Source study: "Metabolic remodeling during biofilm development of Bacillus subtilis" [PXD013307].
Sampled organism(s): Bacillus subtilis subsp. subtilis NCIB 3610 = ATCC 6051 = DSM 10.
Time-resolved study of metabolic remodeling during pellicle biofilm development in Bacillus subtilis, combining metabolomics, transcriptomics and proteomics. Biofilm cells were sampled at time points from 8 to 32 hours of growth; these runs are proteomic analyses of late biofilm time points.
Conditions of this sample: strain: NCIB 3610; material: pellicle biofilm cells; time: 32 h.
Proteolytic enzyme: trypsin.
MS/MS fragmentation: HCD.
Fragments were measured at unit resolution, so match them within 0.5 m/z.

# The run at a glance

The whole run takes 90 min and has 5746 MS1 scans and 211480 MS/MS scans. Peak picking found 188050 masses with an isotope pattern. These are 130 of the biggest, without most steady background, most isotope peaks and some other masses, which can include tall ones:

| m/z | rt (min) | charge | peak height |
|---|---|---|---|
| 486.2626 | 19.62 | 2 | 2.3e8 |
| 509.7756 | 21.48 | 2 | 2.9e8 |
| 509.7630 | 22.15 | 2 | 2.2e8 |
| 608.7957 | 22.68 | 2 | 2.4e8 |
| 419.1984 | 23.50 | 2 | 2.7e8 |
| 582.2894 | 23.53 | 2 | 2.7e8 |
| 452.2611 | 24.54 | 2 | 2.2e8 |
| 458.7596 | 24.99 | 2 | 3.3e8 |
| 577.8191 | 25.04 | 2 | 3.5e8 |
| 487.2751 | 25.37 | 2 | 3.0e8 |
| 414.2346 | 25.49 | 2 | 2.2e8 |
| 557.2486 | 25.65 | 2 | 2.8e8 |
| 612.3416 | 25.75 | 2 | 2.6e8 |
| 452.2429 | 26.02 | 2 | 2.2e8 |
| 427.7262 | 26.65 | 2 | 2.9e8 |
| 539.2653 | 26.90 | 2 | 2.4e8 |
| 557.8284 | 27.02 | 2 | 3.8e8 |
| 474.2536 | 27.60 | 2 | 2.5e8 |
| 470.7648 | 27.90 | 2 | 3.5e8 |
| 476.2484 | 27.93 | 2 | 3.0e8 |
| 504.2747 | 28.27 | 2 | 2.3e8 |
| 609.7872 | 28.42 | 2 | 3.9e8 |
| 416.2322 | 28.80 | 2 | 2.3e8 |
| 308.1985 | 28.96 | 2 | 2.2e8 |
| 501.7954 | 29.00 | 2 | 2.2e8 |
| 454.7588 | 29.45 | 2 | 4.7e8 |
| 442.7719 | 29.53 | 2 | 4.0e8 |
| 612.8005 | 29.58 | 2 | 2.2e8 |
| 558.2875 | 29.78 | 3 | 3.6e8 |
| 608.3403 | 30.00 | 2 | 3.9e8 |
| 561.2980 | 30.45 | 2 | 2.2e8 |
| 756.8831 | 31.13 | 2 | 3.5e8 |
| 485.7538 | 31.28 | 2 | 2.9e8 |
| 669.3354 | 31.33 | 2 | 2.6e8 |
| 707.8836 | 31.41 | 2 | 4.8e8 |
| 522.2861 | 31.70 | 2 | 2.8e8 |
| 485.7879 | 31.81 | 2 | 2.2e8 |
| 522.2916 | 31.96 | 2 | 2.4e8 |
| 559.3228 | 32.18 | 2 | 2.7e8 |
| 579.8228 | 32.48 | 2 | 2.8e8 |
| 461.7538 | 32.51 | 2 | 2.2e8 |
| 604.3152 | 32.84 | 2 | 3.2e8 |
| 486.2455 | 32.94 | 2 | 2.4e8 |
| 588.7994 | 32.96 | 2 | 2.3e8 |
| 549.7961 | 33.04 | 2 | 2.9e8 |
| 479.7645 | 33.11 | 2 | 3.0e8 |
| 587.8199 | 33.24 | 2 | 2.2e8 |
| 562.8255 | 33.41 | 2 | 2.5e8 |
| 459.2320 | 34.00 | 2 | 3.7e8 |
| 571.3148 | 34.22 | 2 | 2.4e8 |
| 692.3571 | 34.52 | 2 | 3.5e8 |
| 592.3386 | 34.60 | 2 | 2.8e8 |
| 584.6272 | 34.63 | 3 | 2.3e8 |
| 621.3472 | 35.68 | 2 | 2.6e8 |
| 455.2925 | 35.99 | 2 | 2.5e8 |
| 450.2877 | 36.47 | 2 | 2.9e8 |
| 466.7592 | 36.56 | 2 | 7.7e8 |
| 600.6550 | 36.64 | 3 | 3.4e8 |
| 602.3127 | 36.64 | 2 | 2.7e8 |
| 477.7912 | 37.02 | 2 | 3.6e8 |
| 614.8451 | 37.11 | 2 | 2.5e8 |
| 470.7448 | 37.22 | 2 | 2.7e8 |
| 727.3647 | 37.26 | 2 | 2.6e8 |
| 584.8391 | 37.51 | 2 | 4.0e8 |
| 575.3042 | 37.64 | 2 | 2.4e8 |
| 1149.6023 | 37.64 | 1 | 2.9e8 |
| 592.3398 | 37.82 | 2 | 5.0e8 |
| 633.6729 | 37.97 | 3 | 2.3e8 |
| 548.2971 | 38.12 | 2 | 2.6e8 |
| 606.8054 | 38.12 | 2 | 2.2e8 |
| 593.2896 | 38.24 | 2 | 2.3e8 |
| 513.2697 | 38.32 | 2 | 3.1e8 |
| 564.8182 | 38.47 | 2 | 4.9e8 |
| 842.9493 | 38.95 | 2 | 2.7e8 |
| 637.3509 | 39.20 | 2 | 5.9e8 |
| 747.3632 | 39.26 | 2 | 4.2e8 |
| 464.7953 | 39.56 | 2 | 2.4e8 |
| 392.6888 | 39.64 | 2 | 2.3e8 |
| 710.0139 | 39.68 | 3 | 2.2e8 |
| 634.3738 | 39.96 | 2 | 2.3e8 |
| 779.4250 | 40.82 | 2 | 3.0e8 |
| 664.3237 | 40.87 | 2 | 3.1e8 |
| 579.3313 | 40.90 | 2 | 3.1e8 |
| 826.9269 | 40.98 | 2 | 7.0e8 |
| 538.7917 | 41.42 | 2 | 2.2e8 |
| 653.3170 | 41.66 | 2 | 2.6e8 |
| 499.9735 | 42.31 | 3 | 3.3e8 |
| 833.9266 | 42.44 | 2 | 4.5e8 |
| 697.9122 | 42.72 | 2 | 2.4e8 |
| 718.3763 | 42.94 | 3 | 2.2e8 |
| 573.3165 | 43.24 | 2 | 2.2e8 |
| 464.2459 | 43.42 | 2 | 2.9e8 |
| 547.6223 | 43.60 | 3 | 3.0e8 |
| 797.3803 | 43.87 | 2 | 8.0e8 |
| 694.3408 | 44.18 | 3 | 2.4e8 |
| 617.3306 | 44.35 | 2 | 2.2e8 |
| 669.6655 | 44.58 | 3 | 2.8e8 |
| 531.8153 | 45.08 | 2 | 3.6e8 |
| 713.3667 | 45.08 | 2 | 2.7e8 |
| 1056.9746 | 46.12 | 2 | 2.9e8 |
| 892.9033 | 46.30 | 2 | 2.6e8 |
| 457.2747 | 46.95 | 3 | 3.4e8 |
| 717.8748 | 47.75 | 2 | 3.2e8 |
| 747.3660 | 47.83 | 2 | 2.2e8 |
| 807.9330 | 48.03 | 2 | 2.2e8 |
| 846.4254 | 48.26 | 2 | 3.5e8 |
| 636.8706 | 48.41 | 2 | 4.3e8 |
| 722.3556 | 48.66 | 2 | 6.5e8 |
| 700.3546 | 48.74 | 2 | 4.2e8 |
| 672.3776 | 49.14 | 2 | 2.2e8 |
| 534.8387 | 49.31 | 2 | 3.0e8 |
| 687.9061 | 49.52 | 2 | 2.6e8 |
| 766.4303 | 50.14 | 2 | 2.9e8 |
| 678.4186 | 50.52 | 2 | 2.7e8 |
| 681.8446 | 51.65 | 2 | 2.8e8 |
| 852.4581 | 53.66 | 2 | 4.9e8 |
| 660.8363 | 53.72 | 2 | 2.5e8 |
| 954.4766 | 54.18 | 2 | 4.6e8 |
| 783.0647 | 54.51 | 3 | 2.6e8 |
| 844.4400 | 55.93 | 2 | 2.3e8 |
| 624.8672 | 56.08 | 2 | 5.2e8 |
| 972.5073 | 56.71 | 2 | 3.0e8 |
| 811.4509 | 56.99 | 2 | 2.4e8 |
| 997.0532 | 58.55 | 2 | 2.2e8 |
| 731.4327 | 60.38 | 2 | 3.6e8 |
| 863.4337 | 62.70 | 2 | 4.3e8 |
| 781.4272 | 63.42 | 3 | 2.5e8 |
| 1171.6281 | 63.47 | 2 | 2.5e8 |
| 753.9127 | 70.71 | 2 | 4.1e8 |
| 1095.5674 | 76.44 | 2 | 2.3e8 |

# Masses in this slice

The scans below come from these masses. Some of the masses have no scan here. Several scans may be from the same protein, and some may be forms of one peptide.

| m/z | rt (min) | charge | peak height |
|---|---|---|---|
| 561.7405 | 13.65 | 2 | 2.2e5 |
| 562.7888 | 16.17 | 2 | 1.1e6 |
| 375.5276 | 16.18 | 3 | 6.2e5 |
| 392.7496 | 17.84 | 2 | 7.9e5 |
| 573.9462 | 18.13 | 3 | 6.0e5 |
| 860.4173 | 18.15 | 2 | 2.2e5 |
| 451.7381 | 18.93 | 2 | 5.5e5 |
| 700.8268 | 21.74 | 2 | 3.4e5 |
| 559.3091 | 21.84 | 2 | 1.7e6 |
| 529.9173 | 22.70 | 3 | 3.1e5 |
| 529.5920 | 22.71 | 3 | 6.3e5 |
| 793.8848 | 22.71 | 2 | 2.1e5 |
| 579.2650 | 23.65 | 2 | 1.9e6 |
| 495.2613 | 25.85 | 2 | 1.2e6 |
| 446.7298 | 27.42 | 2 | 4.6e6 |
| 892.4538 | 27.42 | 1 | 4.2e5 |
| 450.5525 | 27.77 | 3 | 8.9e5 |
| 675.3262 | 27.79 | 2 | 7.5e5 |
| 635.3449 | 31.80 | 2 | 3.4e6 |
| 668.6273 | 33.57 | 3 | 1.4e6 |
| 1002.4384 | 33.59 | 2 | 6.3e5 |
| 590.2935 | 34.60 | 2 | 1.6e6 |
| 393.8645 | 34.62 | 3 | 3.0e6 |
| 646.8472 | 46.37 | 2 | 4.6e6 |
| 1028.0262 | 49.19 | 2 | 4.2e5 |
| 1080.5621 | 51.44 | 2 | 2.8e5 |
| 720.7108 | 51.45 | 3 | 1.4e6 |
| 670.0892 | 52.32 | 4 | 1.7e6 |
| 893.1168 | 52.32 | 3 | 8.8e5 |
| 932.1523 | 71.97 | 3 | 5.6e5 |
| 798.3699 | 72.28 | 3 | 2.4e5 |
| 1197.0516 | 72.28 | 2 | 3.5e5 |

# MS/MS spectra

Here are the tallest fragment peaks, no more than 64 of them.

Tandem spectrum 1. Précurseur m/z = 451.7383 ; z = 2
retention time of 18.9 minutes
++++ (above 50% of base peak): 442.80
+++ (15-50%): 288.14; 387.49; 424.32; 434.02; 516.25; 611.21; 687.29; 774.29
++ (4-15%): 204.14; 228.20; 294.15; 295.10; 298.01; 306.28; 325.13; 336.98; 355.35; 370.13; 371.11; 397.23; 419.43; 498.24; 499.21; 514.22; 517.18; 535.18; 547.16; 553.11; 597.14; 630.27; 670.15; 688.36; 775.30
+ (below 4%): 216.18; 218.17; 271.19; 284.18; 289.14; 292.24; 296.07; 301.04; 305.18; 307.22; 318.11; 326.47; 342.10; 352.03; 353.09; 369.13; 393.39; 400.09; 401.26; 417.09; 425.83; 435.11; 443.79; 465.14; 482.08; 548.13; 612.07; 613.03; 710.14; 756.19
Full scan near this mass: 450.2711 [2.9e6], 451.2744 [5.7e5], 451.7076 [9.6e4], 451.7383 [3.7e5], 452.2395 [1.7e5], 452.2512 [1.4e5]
Peak labels: y2 +LR 288.14 | y5 +NEV 630.27 | y6 +G 687.29 | y7 +S 774.29 | b2 +QS 216.18 | b6-H2O 597.14 | y3 or y7++ 387.49 | y4-H2O or b5-H2O 498.24 | b5-NH3 or y4-NH3 499.21 | y4 or b5 516.25 | p-H2O++ 442.80 | y6 M+1 688.36 | y7 M+1 775.30
Best hit: QSGNEVLR (confidence 0.99)
Source protein: Putative ATP-binding protein YdiF (ydiF, O05519)

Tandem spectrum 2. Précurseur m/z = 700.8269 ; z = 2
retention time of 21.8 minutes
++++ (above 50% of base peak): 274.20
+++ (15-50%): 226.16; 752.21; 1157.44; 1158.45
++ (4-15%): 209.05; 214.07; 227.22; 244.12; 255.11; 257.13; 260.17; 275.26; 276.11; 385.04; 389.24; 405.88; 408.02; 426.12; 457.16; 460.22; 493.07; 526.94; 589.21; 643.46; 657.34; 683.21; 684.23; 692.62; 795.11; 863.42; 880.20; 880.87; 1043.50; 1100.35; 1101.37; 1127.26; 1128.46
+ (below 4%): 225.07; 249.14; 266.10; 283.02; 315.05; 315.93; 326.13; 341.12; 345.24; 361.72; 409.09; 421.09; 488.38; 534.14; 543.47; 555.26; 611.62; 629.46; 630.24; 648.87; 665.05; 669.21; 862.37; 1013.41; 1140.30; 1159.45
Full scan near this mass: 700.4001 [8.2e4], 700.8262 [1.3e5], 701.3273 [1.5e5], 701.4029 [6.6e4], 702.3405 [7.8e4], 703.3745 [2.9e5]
Peak labels: y2 +VR 274.20 | y3 +D 389.24 | y4 +A 460.22 | y5 +E 589.21 | y6 +Y 752.21 | y7 +Q 880.20 | y8 +Y 1043.50 | y9 +G 1100.35 | y10 +G 1157.44 | y11++ +K 643.46 | b2 +DK 244.12 | b10 1127.26 | y2-NH3 257.13 | y7-H2O 862.37 | b2-H2O 226.16 | b3-H2O 283.02 | b4-NH3 341.12 | a5 493.07 | y9 M+1 1101.37 | y10 M+1 1158.45
Best hit: DKGGYQYEADVR (confidence 0.99)
Source protein: Putative ATP-binding protein YdiF (ydiF, O05519)

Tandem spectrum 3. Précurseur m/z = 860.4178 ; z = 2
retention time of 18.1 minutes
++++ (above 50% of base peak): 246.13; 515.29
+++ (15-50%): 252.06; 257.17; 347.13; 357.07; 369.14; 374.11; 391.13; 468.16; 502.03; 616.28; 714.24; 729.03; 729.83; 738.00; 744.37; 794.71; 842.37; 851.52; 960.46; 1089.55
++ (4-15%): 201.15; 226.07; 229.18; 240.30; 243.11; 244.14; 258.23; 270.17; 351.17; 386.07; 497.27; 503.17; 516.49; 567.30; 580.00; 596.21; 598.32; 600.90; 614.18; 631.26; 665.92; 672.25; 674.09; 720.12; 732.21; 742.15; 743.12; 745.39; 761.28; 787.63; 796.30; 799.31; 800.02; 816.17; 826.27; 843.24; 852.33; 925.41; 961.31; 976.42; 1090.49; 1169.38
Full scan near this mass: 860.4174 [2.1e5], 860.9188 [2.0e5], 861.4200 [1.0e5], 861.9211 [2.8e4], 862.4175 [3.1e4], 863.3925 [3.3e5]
Peak labels: y2 +VK 246.13 | y3 +T 347.13 | y5 +PA 515.29 | y6 +T 616.28 | y7 +K 744.37 | y9 +TD 960.46 | y10 +E 1089.55 | b3 +MNQ 374.11 | b4 +Q 502.03 | b5 +E 631.26 | b8 +ETD 976.42 | y5-H2O 497.27 | y6-H2O 598.32 | y8-NH3 842.37 | y11-H2O++ 600.90 | b3-NH3 357.07 | b5-NH3 614.18 | b6-H2O 742.15 | a6 732.21 | y13-H2O++ or b13-H2O++ 729.03 | y13++ or b13++ 738.00 | p-H2O++ 851.52 | b4 M+1 503.17 | y5 M+1 516.49 | y7 M+1 745.39 | y9 M+1 961.31 | y10 M+1 1090.49
Best hit: MNQQEETDKTPATVK (confidence 0.99)
Source protein: Putative ATP-binding protein YdiF (ydiF, O05519)

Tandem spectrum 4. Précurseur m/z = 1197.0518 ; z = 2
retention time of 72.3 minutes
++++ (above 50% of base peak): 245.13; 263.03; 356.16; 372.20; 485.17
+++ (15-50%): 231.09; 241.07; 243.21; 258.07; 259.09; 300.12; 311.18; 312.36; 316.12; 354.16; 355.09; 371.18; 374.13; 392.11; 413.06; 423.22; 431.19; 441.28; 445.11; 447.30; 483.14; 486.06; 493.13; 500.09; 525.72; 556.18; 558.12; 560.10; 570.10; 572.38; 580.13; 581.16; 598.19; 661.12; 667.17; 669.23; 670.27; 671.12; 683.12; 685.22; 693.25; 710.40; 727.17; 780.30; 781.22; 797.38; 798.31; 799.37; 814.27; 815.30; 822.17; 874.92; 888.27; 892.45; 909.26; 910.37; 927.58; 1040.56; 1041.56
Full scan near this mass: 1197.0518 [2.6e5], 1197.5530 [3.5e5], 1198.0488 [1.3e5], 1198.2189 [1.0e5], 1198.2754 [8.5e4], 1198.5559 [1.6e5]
Peak labels: y2 +ED 263.03 | y3 +E 392.11 | y4 +T 493.13 | y5 +S 580.13 | y6 +L 693.25 | y7 +E 822.17 | b3 +LNQ 356.16 | b4 +E 485.17 | b5 +L 598.19 | b6 +E 727.17 | b7 +S 814.27 | b9 +LL 1040.56 | b7-NH3 797.38 | b4 M+1 486.06 | b7-NH3 M+1 798.31 | b9 M+1 1041.56
Best hit: LNQELESLLSEWEELSTEED (confidence 0.99)
Source protein: Putative ATP-binding protein YdiF (ydiF, O05519)

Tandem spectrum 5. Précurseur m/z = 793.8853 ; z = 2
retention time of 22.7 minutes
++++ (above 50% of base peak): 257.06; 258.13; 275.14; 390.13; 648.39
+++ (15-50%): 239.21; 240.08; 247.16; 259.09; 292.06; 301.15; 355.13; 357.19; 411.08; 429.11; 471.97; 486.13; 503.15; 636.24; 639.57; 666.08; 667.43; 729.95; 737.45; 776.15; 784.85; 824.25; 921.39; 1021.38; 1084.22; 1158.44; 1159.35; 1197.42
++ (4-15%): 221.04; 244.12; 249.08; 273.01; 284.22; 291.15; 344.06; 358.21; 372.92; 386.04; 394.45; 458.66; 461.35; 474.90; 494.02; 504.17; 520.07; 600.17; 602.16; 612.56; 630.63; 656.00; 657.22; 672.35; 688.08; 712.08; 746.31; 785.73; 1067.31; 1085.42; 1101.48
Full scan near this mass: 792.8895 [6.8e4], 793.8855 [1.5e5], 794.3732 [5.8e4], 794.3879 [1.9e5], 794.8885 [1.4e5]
Peak labels: y2 +QK 275.14 | y3 +D 390.13 | y4 +L 503.15 | y7 +SAY 824.25 | y9 +NY 1101.48 | y10 +G 1158.44 | y11++ +H 648.39 | y12++ +Y 729.95 | b2 +KY 292.06 | b3 +H 429.11 | b4 +G 486.13 | b5 +N 600.17 | b8 +YSA 921.39 | b10 +YL 1197.42 | y2-H2O 257.06 | b3-H2O 411.08 | b6-NH3 746.31 | b9-NH3 1067.31 | p-H2O++ 784.85 | y4 M+1 504.17 | y10 M+1 1159.35
Best hit: KYHGNYSAYLDQK (confidence 0.99)
Source protein: Putative ATP-binding protein YdiF (ydiF, O05519)

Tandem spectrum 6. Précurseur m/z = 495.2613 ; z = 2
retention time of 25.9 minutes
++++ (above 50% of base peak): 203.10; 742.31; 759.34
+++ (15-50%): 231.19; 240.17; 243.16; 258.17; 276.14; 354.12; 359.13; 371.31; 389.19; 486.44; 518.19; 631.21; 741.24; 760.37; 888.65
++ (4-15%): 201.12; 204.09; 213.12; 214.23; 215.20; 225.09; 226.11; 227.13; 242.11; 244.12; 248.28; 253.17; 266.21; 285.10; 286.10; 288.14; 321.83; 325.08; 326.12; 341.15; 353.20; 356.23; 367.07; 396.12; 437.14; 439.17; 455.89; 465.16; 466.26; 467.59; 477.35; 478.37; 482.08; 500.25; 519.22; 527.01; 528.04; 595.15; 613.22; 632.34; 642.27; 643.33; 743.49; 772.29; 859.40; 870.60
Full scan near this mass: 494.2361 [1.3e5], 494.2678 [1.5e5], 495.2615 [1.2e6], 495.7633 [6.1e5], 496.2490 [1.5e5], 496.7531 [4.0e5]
Peak labels: y2 +EK 276.14 | y3 +L 389.19 | y4 +E 518.19 | y5 +L 631.21 | y6 +Q 759.34 | y7 +E 888.65 | b2 +TE 231.19 | b3 +Q 359.13 | y2-H2O 258.17 | y4-H2O 500.25 | y5-H2O 613.22 | b2-H2O 213.12 | b3-H2O 341.15 | a2 203.10 | y6-H2O++ or y3-H2O 371.31 | p-H2O++ 486.44 | y4 M+1 519.22 | y5 M+1 632.34 | y6 M+1 760.37
Best hit: TEQLELEK (confidence 0.99)
Source protein: Putative ATP-binding protein YdiF (ydiF, O05519)

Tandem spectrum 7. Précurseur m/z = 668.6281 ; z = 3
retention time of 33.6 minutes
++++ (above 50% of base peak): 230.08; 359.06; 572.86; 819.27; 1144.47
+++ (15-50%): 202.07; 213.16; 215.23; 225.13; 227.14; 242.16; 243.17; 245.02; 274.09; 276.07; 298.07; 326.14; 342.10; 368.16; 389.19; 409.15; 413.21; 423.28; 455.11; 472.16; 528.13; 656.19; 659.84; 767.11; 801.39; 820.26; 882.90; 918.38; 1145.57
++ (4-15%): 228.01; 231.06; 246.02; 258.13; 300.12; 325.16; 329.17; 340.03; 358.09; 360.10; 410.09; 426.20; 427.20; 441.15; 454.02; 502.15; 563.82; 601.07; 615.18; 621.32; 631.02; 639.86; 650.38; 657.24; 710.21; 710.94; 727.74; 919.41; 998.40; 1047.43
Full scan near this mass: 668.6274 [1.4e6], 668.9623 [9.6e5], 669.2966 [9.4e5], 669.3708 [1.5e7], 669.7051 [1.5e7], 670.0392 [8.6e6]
Peak labels: y2 +EK 276.07 | y3 +H 413.21 | y4 +D 528.13 | y5 +Q 656.19 | y6 +Y 819.27 | y7 +V 918.38 | y8 +E 1047.43 | y9 +P 1144.47 | y9++ 572.86 | y11++ +C(cam)D 710.21 | y12++ +L 767.11 | b2 +ND 230.08 | b3 +E 359.06 | b4 +L 472.16 | y2-H2O 258.13 | b4-NH3 455.11 | a2 202.07 | b3 M+1 360.10 | y5 M+1 657.24 | y6 M+1 820.26 | y7 M+1 919.41 | y9 M+1 1145.57
Best hit: NDELLC(cam)DPEVYQDHEK (confidence 0.99)
Source protein: Putative ATP-binding protein YdiF (ydiF, O05519)

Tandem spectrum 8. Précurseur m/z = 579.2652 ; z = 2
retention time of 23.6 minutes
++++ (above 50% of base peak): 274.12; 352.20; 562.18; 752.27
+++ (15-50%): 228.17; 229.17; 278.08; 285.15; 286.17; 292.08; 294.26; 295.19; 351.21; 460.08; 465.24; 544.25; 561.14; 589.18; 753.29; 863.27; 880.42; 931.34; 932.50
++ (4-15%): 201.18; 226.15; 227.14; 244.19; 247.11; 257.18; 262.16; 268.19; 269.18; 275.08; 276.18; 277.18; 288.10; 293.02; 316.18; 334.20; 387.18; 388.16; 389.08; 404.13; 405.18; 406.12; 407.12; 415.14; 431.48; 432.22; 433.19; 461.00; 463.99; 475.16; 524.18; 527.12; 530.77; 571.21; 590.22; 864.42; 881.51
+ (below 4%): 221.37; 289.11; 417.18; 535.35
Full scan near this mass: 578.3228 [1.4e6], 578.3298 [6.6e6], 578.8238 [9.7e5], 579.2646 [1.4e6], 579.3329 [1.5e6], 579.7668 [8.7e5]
Compared with scan 2, this peptide measures about 243.12 Da lighter. Recurring here: scan 2's y2, y4, y5, y6 and y7.
Peak labels: y2 +VR 274.12 | y4 +AD 460.08 | y5 +E 589.18 | y5++ 295.19 | y6 +Y 752.27 | y7 +Q 880.42 | b3 +GGY 278.08 | b4 +Q 406.12 | y2-NH3 257.18 | y5-H2O 571.21 | b4-H2O 388.16 | b4-NH3 or y3 389.08 | y4 M+1 461.00 | y5 M+1 590.22 | y6 M+1 753.29 | y7 M+1 881.51
Best hit: GGYQYEADVR (confidence 0.99)
Source protein: Putative ATP-binding protein YdiF (ydiF, O05519)

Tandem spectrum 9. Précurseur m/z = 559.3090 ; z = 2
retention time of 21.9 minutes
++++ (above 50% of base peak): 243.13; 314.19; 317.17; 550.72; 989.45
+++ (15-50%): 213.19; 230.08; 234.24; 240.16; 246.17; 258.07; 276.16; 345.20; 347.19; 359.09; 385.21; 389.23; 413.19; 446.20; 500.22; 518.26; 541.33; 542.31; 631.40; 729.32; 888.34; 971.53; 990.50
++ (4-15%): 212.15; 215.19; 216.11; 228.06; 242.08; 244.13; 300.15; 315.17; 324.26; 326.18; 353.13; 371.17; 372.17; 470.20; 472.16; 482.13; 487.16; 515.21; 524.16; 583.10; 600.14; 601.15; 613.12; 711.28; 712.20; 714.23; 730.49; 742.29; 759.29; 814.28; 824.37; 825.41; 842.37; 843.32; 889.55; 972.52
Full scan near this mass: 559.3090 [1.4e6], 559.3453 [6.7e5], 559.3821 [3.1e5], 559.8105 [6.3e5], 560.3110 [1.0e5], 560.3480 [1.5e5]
Against scan 6, this peptide measures about 128.10 Da heavier. Shared peaks include that scan's y2, y3, y4, y5, y6 and y7. Moved by the same mass: that scan's b2 to 359.09 (b3 here), b3 to 487.16 (b4 here).
Peak labels: y2 +EK 276.16 | y3 +L 389.23 | y4 +E 518.26 | y5 +L 631.40 | y6 +Q 759.29 | y7 +E 888.34 | y8 +T 989.45 | b2 +KT 230.08 | b3 +E 359.09 | b4 +Q 487.16 | b6 +LE 729.32 | b7 +L 842.37 | b8 +E 971.53 | y4-H2O 500.22 | b2-H2O 212.15 | b4-NH3 470.20 | b6-H2O 711.28 | b7-H2O 824.37 | b7-NH3 825.41 | y3-H2O or y6-H2O++ 371.17 | b6 M+1 730.49 | b7 M+1 843.32 | b8 M+1 972.52 | y8 M+1 990.50
Best hit: KTEQLELEK (confidence 0.99)
Source protein: Putative ATP-binding protein YdiF (ydiF, O05519)

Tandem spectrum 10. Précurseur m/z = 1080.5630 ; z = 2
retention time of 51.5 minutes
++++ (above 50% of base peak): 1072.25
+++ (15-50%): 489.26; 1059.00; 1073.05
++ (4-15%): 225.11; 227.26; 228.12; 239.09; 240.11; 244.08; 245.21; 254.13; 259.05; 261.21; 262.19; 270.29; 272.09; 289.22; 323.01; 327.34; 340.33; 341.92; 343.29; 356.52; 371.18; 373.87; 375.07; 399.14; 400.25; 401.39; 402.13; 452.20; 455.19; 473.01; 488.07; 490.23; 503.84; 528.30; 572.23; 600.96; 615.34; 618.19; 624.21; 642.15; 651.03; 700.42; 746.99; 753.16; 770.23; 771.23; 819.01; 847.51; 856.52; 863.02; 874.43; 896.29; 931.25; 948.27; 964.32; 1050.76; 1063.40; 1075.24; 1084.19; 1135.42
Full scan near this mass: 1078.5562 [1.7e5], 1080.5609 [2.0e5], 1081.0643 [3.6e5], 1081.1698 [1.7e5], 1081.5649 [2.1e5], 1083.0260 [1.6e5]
Peak labels: y2 +SR 262.19 | y3 +I 375.07 | y4 +N 489.26 | y5 +E 618.19 | b2 +RI 270.29 | b3 +E 399.14 | b4 +E 528.30 | b6 +IE 770.23 | y2-H2O 244.08 | b5-NH3 624.21 | b6-NH3 753.16 | a3 371.18 | y4 M+1 490.23 | b6 M+1 771.23
Best hit: RIEEIETTVQTIEENISR (confidence 0.99)
Source protein: Putative ATP-binding protein YdiF (ydiF, O05519)

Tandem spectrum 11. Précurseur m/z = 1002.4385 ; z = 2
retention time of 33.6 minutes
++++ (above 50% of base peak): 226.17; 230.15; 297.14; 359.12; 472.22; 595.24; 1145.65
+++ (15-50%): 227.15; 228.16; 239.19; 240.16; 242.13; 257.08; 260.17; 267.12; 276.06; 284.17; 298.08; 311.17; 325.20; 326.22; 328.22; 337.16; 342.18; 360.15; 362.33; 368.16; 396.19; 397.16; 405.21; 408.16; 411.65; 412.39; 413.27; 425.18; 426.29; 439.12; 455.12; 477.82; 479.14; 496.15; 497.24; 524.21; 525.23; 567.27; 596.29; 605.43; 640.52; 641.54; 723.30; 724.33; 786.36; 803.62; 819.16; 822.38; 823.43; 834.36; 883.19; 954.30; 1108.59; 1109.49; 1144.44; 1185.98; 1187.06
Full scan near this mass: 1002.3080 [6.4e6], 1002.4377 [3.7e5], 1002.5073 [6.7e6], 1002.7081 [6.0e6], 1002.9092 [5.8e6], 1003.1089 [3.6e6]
The same neutral mass as scan 7, at another charge and at about the same time. Recurring here: that scan's b2, b3, b4, y2, y3 and y9.
Peak labels: y2 +EK 276.06 | y3 +H 413.27 | y8++ 524.21 | y9 +P 1144.44 | b2 +ND 230.15 | b3 +E 359.12 | b4 +L 472.22 | b3-NH3 342.18 | b4-NH3 455.12 | b5-H2O 567.27 | b3 M+1 360.15
Best hit: NDELLC(cam)DPEVYQDHEK (confidence 0.99)
Source protein: Putative ATP-binding protein YdiF (ydiF, O05519)

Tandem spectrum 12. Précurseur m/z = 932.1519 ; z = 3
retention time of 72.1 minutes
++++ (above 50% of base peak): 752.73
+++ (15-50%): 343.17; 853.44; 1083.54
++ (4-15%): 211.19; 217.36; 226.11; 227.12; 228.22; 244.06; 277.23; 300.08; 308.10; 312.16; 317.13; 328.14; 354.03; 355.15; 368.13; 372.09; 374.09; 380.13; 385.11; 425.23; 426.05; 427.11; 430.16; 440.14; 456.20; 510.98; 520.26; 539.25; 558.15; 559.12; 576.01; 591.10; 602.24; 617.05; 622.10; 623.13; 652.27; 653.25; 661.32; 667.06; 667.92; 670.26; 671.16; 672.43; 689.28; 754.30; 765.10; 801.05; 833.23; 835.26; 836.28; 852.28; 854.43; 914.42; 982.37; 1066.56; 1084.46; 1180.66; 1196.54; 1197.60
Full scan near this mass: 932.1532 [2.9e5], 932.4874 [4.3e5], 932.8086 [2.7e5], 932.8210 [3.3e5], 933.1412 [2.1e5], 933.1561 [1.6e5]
Peak labels: y4 520.26 | y6 +SF 754.30 | y7 +V 853.44 | y8 +E 982.37 | y9 +T 1083.54 | y10 +L 1196.54 | y13++ +PPL 752.73 | b3 +VQD 343.17 | b4 +L 456.20 | b6 +TI 670.26 | y9-NH3 1066.56 | b5-H2O 539.25 | b6-H2O 652.27 | b6-NH3 653.25 | y7 M+1 854.43 | y9 M+1 1084.46
Best hit: VQDLTISYENQPPLLTEVSFMLTR (confidence 0.99)
Source protein: Putative ATP-binding protein YdiF (ydiF, O05519)

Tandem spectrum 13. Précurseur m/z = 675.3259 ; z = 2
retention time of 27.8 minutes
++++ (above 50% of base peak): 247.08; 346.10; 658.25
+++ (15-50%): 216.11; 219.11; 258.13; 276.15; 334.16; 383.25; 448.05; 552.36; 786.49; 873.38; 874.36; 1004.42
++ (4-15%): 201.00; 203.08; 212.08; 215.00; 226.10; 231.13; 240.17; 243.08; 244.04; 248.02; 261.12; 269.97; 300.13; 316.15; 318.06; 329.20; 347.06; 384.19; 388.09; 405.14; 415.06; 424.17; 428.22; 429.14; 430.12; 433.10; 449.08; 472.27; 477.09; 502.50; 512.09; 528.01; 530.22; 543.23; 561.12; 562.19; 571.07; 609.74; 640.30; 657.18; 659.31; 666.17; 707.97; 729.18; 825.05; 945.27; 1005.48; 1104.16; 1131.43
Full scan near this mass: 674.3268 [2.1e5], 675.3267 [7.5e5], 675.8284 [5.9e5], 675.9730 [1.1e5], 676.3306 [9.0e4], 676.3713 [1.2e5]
Peak labels: y2 +EK 276.15 | y4 +GD 448.05 | y5 +L 561.12 | y6 +P 658.25 | y7 +K 786.49 | y8 +S 873.38 | y9 +M 1004.42 | y10++ +V 552.36 | y11++ +D 609.74 | b2 +MD 247.08 | b3 +V 346.10 | b4 +M 477.09 | y2-H2O 258.13 | y4-H2O 430.12 | y6-H2O 640.30 | a2 219.11 | a3 318.06 | y6 M+1 659.31 | y8 M+1 874.36 | y9 M+1 1005.48
Best hit: MDVMSKPLGDEK (confidence 0.99)
Source protein: Putative ATP-binding protein YdiF (ydiF, O05519)

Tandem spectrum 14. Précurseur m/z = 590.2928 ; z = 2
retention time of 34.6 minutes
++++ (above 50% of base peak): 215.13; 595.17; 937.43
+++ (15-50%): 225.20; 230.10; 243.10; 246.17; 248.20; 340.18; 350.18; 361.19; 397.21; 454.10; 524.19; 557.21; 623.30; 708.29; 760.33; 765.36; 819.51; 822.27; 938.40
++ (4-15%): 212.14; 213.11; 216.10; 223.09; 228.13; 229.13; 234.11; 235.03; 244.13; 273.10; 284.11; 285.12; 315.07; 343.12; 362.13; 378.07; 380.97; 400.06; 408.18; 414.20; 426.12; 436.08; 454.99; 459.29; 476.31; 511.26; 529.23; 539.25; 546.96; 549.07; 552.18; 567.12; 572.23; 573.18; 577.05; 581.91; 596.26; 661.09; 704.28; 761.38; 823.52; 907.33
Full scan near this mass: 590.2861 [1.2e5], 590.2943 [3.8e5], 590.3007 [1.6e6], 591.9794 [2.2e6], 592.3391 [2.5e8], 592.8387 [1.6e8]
Peak labels: y2 +TK 248.20 | y3 +I 361.19 | y4 +D 476.31 | y5 +F 623.30 | y6 +H 760.33 | y7 +F 907.33 | y7++ 454.10 | y8++ +N 511.26 | y9++ +A 546.96 | b3 +SAN 273.10 | b5 +FH 557.21 | b6 +F 704.28 | y2-H2O 230.10 | b5-H2O 539.25 | y3 M+1 362.13 | y6 M+1 761.38
Best hit: SANFHFDITK (confidence 0.99)
Source protein: Putative ATP-binding protein YdiF (ydiF, O05519)

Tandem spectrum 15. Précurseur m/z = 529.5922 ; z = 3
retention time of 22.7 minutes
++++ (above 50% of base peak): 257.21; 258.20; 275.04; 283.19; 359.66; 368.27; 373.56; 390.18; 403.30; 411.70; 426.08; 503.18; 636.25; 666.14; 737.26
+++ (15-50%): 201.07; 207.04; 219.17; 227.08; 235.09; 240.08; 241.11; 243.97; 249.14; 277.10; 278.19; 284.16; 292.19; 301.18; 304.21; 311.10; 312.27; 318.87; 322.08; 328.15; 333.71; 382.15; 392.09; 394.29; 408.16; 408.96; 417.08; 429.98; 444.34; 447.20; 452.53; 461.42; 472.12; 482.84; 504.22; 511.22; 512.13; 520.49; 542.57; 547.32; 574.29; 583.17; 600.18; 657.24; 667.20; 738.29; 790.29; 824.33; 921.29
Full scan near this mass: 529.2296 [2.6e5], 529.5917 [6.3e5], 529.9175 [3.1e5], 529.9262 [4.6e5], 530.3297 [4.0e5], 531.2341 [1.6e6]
Same neutral mass as scan 5, at another charge and at about the same time. Recurring here: scan 5's b2, b5, b8, y2, y3, y4 and y7.
Peak labels: y2 +QK 275.04 | y3 +D 390.18 | y4 +L 503.18 | y5 +Y 666.14 | y5++ 333.71 | y6 +A 737.26 | y7 +S 824.33 | b2 +KY 292.19 | b5 +HGN 600.18 | b6++ +Y 382.15 | b7++ +S 426.08 | b8 +A 921.29 | b8++ 461.42 | b11++ +YLD 657.24 | b5-NH3 583.17 | y4 M+1 504.22 | y5 M+1 667.20 | y6 M+1 738.29
Best hit: KYHGNYSAYLDQK (confidence 0.99)
Source protein: Putative ATP-binding protein YdiF (ydiF, O05519)

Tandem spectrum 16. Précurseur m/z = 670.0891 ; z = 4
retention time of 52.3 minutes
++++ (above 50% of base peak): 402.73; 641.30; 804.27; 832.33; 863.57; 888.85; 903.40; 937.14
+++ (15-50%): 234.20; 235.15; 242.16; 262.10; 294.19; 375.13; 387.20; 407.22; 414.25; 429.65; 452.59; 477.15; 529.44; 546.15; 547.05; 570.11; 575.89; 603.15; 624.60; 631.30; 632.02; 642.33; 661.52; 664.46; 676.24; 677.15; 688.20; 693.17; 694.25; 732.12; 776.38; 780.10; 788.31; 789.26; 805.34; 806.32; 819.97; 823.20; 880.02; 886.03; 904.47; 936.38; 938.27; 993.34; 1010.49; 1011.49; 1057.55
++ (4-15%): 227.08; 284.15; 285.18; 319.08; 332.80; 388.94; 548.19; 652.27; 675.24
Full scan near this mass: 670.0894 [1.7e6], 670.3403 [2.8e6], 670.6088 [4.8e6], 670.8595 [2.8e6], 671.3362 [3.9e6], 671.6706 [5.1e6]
Peak labels: y5 477.15 | y7 +SL 677.15 | y10 +PVH 1010.49 | y17+++ 575.89 | y19++ +LF 993.34 | b2 +TC(cam) 262.10 | b3 +L 375.13 | b5 +GN 546.15 | b6 +F 693.17 | b12++ 664.46 | b4-H2O 414.25 | b6-H2O 675.24 | b7-H2O 788.31 | b7-NH3 789.26 | y13++ or b6-NH3 676.24 | y18++ or b8-NH3 936.38
Best hit: TC(cam)LGNFLFSGDDVLKPVHSLSGGEK (confidence 0.99)
Source protein: Putative ATP-binding protein YdiF (ydiF, O05519)

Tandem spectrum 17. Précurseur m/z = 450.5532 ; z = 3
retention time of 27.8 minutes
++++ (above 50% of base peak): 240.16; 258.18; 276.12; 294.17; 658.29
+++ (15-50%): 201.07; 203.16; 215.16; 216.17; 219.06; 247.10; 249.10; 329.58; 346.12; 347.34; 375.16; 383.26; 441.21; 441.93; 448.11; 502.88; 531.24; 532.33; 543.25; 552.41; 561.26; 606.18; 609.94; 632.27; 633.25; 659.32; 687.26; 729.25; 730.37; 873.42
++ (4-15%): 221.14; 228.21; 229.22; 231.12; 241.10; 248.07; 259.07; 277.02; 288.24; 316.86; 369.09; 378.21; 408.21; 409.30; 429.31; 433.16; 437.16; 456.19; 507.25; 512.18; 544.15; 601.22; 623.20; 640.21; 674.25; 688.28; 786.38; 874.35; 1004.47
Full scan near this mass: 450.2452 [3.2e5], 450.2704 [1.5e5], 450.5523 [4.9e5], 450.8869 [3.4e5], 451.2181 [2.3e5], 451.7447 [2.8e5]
Same neutral mass as scan 13, in a different charge state and at about the same time. Recurring here: scan 13's y4, y5, y6, y7, y8, y9, y10++ and y11++.
Peak labels: y2 +EK 276.12 | y4 +GD 448.11 | y5 +L 561.26 | y6 +P 658.29 | y7 +K 786.38 | y8 +S 873.42 | y8++ 437.16 | y9 +M 1004.47 | y9++ 502.88 | y10++ +V 552.41 | y11++ +D 609.94 | b2 +MD 247.10 | b3 +V 346.12 | b6-H2O 674.25 | a2 219.06 | y5-H2O or y10-H2O++ 543.25 | y6 M+1 659.32 | y8 M+1 874.35
Best hit: MDVMSKPLGDEK (confidence 0.99)
Source protein: Putative ATP-binding protein YdiF (ydiF, O05519)

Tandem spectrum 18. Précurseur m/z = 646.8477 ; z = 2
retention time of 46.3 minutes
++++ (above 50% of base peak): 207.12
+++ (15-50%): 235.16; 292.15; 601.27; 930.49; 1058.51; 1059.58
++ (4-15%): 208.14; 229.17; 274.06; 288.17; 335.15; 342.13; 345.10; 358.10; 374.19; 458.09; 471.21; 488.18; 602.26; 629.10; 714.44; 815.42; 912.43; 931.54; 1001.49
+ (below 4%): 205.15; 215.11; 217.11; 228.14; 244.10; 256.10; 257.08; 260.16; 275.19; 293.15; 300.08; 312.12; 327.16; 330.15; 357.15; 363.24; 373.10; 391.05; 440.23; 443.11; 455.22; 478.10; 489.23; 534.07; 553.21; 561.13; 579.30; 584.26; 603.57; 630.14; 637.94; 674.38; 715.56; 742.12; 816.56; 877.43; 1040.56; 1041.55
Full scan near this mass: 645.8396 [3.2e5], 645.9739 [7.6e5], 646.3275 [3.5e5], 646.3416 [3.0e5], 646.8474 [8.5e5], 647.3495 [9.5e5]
Peak labels: y2 +IK 260.16 | y3 +N 374.19 | y4 +N 488.18 | y5 +L 601.27 | y6 +I 714.44 | y7 +T 815.42 | y8 +D 930.49 | y9 +A 1001.49 | y10 +G 1058.51 | b2 +SF 235.16 | b3 +G 292.15 | b4 +A 363.24 | b5 +D 478.10 | b6 +T 579.30 | y3-NH3 357.15 | y4-NH3 471.21 | y5-NH3 584.26 | y8-H2O 912.43 | y10-H2O 1040.56 | y10-NH3 1041.55 | b2-H2O 217.11 | b3-H2O 274.06 | b4-H2O 345.10 | b6-H2O 561.13 | a2 207.12 | a4 335.15 | y4 M+1 489.23 | y5 M+1 602.26 | y6 M+1 715.56 | y7 M+1 816.56 | y8 M+1 931.54 | y10 M+1 1059.58
Best hit: SFGADTILNNIK (confidence 0.99)
Source protein: Putative ATP-binding protein YdiF (ydiF, O05519)

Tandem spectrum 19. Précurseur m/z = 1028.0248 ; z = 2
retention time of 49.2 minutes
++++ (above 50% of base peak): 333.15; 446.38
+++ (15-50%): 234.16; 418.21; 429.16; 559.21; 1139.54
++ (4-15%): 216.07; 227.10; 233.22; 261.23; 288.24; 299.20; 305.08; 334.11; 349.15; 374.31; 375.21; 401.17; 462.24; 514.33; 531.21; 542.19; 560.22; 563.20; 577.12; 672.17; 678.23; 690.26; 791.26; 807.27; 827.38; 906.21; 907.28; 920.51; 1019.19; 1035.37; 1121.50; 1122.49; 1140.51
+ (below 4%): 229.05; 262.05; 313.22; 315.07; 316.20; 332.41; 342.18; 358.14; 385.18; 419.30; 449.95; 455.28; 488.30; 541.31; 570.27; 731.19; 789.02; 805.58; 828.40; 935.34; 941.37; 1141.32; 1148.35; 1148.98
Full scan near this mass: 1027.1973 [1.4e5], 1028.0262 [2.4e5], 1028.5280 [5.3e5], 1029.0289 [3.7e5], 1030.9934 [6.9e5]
Peak labels: y2 +SK 234.16 | y3 +D 349.15 | y4 +L 462.24 | y5 +D 577.12 | y6 +L 690.26 | y7 +H 827.38 | y8 +N 941.37 | y10 +PT 1139.54 | y10++ 570.27 | b3 +ANF 333.15 | b4 +L 446.38 | y2-H2O 216.07 | y10-H2O 1121.50 | b3-H2O 315.07 | b3-NH3 316.20 | b4-NH3 429.16 | b5-H2O 541.31 | b5-NH3 542.19 | a3 305.08 | a4 418.21 | a5 531.21 | b5 or y5-H2O 559.21 | y7 M+1 828.40 | y10 M+1 1140.51
Best hit: ANFLILDEPTNHLDLDSK (confidence 0.99)
Source protein: Putative ATP-binding protein YdiF (ydiF, O05519)

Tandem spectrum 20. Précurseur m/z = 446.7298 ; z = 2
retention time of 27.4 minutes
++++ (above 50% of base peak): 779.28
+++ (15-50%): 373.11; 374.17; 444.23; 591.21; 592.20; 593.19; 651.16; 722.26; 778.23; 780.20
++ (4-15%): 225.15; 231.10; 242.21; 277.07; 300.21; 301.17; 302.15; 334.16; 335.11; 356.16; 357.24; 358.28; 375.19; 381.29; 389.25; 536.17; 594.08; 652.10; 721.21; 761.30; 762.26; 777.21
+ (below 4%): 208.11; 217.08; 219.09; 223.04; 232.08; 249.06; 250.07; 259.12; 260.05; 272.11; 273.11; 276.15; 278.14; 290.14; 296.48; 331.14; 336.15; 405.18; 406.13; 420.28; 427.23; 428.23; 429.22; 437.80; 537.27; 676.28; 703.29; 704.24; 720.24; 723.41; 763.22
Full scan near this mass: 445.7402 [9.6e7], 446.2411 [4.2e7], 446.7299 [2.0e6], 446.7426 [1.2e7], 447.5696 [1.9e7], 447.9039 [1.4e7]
Peak labels: y2 +DR 290.14 | y3 +V 389.25 | y4 +F 536.17 | y5 +D 651.16 | y6 +Q 779.28 | b2 +LQ 242.21 | b3 +D 357.24 | y2-H2O 272.11 | y2-NH3 273.11 | y6-H2O 761.30 | y6-NH3 762.26 | b2-NH3 225.15 | y4 M+1 537.27 | y5 M+1 652.10 | y6-NH3 M+1 763.22 | y6 M+1 780.20
Best hit: LQDFVDR (confidence 0.95)
Source protein: Putative ATP-binding protein YdiF (ydiF, O05519)

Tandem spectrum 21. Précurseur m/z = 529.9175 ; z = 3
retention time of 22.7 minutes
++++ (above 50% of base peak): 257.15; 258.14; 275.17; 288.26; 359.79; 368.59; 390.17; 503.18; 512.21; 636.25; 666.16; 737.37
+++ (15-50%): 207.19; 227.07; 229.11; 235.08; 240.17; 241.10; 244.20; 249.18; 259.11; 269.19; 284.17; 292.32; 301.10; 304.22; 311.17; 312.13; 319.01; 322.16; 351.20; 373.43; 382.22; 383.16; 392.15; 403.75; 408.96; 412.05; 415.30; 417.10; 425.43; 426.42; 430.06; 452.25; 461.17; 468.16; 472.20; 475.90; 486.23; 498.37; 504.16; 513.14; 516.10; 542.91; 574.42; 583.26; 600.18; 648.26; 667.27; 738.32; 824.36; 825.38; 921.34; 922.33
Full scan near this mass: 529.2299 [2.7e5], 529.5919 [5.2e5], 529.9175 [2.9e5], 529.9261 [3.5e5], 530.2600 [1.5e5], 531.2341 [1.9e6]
Peak labels: y2 +QK 275.17 | y3 +D 390.17 | y4 +L 503.18 | y6 +AY 737.37 | y7 +S 824.36 | b4 486.23 | b5 +N 600.18 | b6++ +Y 382.22 | b8 +SA 921.34 | b8++ 461.17 | b9++ +Y 542.91 | y2-H2O 257.15 | b4-H2O 468.16 | b5-NH3 583.26 | b8-H2O++ 452.25 | y4 M+1 504.16 | y6 M+1 738.32
Best hit: KYHGNYSAYLDQK isolated at M+1 (confidence 0.55) or KYHGN(deam)YSAYLDQK (confidence 0.05)
Source protein: Putative ATP-binding protein YdiF (ydiF, O05519), if the peptide is right

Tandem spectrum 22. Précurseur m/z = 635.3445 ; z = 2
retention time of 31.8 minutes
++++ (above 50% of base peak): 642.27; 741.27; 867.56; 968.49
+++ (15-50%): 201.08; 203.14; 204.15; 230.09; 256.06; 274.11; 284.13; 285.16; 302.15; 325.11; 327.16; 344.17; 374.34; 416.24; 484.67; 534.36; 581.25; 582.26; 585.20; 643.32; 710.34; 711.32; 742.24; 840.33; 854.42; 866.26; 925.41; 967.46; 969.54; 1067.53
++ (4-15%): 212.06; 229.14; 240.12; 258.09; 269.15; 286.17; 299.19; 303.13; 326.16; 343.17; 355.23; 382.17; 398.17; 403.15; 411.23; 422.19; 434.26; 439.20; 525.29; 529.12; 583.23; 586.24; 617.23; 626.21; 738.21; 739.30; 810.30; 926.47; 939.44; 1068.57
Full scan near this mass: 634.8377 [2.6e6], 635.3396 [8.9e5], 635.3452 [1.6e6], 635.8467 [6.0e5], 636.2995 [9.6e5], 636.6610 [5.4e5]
Peak labels: y4 374.34 | y6 +PN 585.20 | y7 +G 642.27 | y8 +V 741.27 | y9 +L 854.42 | y10 +A 925.41 | b3 +GES 274.11 | b5 +AA 416.24 | b6 +L 529.12 | y3-H2O 299.19 | b3-H2O 256.06 | b4-H2O 327.16 | b5-H2O 398.17 | p-H2O++ 626.21 | y6 M+1 586.24 | y7 M+1 643.32 | y8 M+1 742.24 | y10 M+1 926.47
Best hit: GESAALVGPNGIGK (confidence 0.99)
Source protein: Putative ATP-binding protein YdiF (ydiF, O05519)

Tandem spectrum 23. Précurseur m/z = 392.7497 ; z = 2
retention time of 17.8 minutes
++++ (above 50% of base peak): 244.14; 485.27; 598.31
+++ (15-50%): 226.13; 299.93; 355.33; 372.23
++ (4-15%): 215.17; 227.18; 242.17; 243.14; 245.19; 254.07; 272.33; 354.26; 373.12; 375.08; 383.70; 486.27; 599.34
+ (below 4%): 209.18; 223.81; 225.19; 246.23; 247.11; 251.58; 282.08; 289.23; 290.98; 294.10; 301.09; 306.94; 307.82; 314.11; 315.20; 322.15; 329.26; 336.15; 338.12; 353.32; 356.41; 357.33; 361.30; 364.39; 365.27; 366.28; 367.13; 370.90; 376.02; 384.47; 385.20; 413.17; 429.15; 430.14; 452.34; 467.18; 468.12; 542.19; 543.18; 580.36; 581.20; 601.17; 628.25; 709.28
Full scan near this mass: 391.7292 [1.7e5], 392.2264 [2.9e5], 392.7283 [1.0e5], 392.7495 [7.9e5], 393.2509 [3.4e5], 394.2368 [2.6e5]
Peak labels: y2 +PK 244.14 | y3 +K 372.23 | y4 +I 485.27 | y5 +L 598.31 | y2-H2O 226.13 | y3-H2O 354.26 | y6-H2O++ 355.33 | a4 385.20 | y5++ or b3 299.93 | p-H2O++ 383.70 | y3 M+1 373.12 | y4 M+1 486.27 | y5 M+1 599.34
Best hit: GELIKPK (confidence 0.50) or GEIIKPK (confidence 0.50)
Source protein: Putative ATP-binding protein YdiF (ydiF, O05519) (or a close relative)

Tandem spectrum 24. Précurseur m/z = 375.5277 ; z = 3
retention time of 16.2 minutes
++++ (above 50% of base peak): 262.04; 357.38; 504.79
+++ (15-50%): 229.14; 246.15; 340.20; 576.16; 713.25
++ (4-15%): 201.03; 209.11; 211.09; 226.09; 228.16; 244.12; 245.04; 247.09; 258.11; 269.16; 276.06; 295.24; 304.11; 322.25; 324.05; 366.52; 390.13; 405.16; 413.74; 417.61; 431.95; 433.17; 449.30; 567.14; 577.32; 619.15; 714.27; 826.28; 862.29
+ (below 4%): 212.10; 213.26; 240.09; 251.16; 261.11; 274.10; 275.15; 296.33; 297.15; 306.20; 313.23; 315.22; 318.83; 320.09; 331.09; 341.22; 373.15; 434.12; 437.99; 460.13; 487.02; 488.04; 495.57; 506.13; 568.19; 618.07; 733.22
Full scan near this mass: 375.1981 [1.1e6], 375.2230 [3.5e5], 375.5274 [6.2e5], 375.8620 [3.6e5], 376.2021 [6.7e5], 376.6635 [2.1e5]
Peak labels: y2 +EK 276.06 | y3 +N 390.13 | y5 +AD 576.16 | y6 +H 713.25 | y6++ 357.38 | y7 +I 826.28 | y8++ +A 449.30 | b2 +VQ 228.16 | y2-H2O 258.11 | b2-NH3 211.09 | y5 M+1 577.32 | y6 M+1 714.27
Best hit: VQAIHADNEK (confidence 0.99)
Source protein: Putative ATP-binding protein YdiF (ydiF, O05519)

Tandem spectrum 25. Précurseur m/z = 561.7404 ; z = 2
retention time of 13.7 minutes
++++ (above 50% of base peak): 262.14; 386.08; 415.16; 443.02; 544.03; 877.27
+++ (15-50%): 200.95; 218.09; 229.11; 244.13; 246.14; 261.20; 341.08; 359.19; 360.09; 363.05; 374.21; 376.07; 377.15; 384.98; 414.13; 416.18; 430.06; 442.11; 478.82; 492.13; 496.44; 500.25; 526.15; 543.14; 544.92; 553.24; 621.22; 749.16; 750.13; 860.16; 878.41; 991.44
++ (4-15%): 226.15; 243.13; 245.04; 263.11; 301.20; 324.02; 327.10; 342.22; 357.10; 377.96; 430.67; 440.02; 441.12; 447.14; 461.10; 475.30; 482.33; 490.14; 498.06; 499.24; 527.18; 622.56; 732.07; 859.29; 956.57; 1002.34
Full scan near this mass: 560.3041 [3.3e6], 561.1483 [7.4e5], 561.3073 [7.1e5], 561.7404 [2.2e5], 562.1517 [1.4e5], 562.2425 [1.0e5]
Against scan 3, the neutral mass is about 597.35 Da lighter. Shared peaks include scan 3's b3. Moved by the same mass: that scan's y9 to 363.05 (y3 here), y10 to 492.13 (y4 here).
Peak labels: y2 +DK 262.14 | y3 +T 363.05 | y4 +E 492.13 | y5 +E 621.22 | y6 +Q 749.16 | y7 +Q 877.27 | y8 +N 991.44 | y8++ 496.44 | b2 +MN 246.14 | b3 +Q 374.21 | y2-H2O 244.13 | y7-H2O 859.29 | b2-NH3 229.11 | b3-NH3 357.10 | a2 218.09 | y6 M+1 750.13 | y7 M+1 878.41
Best hit: MNQQEETDK (confidence 0.99)
Source protein: Putative ATP-binding protein YdiF (ydiF, O05519)

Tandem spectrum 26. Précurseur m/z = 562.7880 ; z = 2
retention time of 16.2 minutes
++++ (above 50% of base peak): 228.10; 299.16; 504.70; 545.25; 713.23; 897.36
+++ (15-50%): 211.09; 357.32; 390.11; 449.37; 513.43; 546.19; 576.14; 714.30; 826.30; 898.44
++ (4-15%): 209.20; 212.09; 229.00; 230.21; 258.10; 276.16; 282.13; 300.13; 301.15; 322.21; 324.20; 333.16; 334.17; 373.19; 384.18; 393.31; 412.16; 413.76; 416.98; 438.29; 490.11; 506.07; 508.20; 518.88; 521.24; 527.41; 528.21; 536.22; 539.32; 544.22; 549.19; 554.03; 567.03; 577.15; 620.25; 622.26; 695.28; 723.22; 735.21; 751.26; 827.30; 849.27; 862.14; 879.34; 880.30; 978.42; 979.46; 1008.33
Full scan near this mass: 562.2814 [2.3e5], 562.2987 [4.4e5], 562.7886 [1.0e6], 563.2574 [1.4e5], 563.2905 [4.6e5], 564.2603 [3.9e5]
The same neutral mass as scan 24, at another charge and at about the same time. The peaks in common include scan 24's b2, y2, y3, y5, y6, y6++, y7 and y8++.
Peak labels: y2 +EK 276.16 | y3 +N 390.11 | y5 +AD 576.14 | y6 +H 713.23 | y6++ 357.32 | y7 +I 826.30 | y7++ 413.76 | y8 +A 897.36 | y8++ 449.37 | y9++ +Q 513.43 | b2 +VQ 228.10 | b3 +A 299.16 | b4 +I 412.16 | b5 +H 549.19 | b6 +A 620.25 | b7 +D 735.21 | b8 +N 849.27 | b9 +E 978.42 | y2-H2O 258.10 | y3-NH3 373.19 | y6-H2O 695.28 | y8-H2O 879.34 | y8-NH3 880.30 | y9-NH3 1008.33 | b2-NH3 211.09 | b3-NH3 282.13 | a4 384.18 | a5 521.24 | p-H2O++ 554.03 | y5 M+1 577.15 | y6 M+1 714.30 | y7 M+1 827.30 | y8 M+1 898.44 | b9 M+1 979.46
Best hit: VQAIHADNEK (confidence 0.99)
Source protein: Putative ATP-binding protein YdiF (ydiF, O05519)

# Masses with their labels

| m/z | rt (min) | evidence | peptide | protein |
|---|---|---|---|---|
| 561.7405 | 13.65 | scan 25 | MNQQEETDK | ydiF |
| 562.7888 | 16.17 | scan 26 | VQAIHADNEK | ydiF |
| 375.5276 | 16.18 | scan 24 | VQAIHADNEK | ydiF |
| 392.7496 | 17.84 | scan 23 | GELIKPK (I or L uncertain) | ydiF (or a close relative) |
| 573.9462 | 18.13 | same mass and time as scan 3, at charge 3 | MNQQEETDKTPATVK | ydiF |
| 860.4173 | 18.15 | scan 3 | MNQQEETDKTPATVK | ydiF |
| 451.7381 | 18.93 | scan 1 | QSGNEVLR | ydiF |
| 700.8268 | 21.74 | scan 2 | DKGGYQYEADVR | ydiF |
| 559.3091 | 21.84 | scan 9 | KTEQLELEK | ydiF |
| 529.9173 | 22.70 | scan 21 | KYHGNYSAYLDQK isolated at M+1 (uncertain) | ydiF, if the peptide is right |
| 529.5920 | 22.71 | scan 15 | KYHGNYSAYLDQK | ydiF |
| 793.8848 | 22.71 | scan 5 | KYHGNYSAYLDQK | ydiF |
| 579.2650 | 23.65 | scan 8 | GGYQYEADVR | ydiF |
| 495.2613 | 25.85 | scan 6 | TEQLELEK | ydiF |
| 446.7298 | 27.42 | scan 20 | LQDFVDR | ydiF |
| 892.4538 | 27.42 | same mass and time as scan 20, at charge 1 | LQDFVDR | ydiF |
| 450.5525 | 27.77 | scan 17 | MDVMSKPLGDEK | ydiF |
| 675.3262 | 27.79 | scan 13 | MDVMSKPLGDEK | ydiF |
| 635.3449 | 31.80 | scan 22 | GESAALVGPNGIGK | ydiF |
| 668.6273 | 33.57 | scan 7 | NDELLC(cam)DPEVYQDHEK | ydiF |
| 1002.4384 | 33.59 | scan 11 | NDELLC(cam)DPEVYQDHEK | ydiF |
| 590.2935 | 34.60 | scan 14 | SANFHFDITK | ydiF |
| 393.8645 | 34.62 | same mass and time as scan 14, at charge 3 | SANFHFDITK | ydiF |
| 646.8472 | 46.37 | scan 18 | SFGADTILNNIK | ydiF |
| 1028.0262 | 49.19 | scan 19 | ANFLILDEPTNHLDLDSK | ydiF |
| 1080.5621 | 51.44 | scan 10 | RIEEIETTVQTIEENISR | ydiF |
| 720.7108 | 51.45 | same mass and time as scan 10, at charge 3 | RIEEIETTVQTIEENISR | ydiF |
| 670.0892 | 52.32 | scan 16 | TC(cam)LGNFLFSGDDVLKPVHSLSGGEK | ydiF |
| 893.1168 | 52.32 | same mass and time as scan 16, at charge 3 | TC(cam)LGNFLFSGDDVLKPVHSLSGGEK | ydiF |
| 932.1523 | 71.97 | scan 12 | VQDLTISYENQPPLLTEVSFMLTR | ydiF |
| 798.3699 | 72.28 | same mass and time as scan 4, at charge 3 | LNQELESLLSEWEELSTEED | ydiF |
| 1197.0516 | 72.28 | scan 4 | LNQELESLLSEWEELSTEED | ydiF |

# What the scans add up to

- Scans 1, 2, 3, 4, 5, 6, 7, 8, 9, 10, 11, 12, 13, 14, 15, 16, 17, 18, 19, 20, 22, 23, 24, 25 and 26: 21 peptides of Putative ATP-binding protein YdiF (ydiF, O05519). These scans cover residues 12-23, 58-64, 132-143, 239-251, 272-278, 299-366, 426-450, 463-480, 533-556 and 579-642 of its 642 residues. 1 of the peptides could also come from a close relative. Scan 21 may belong here too.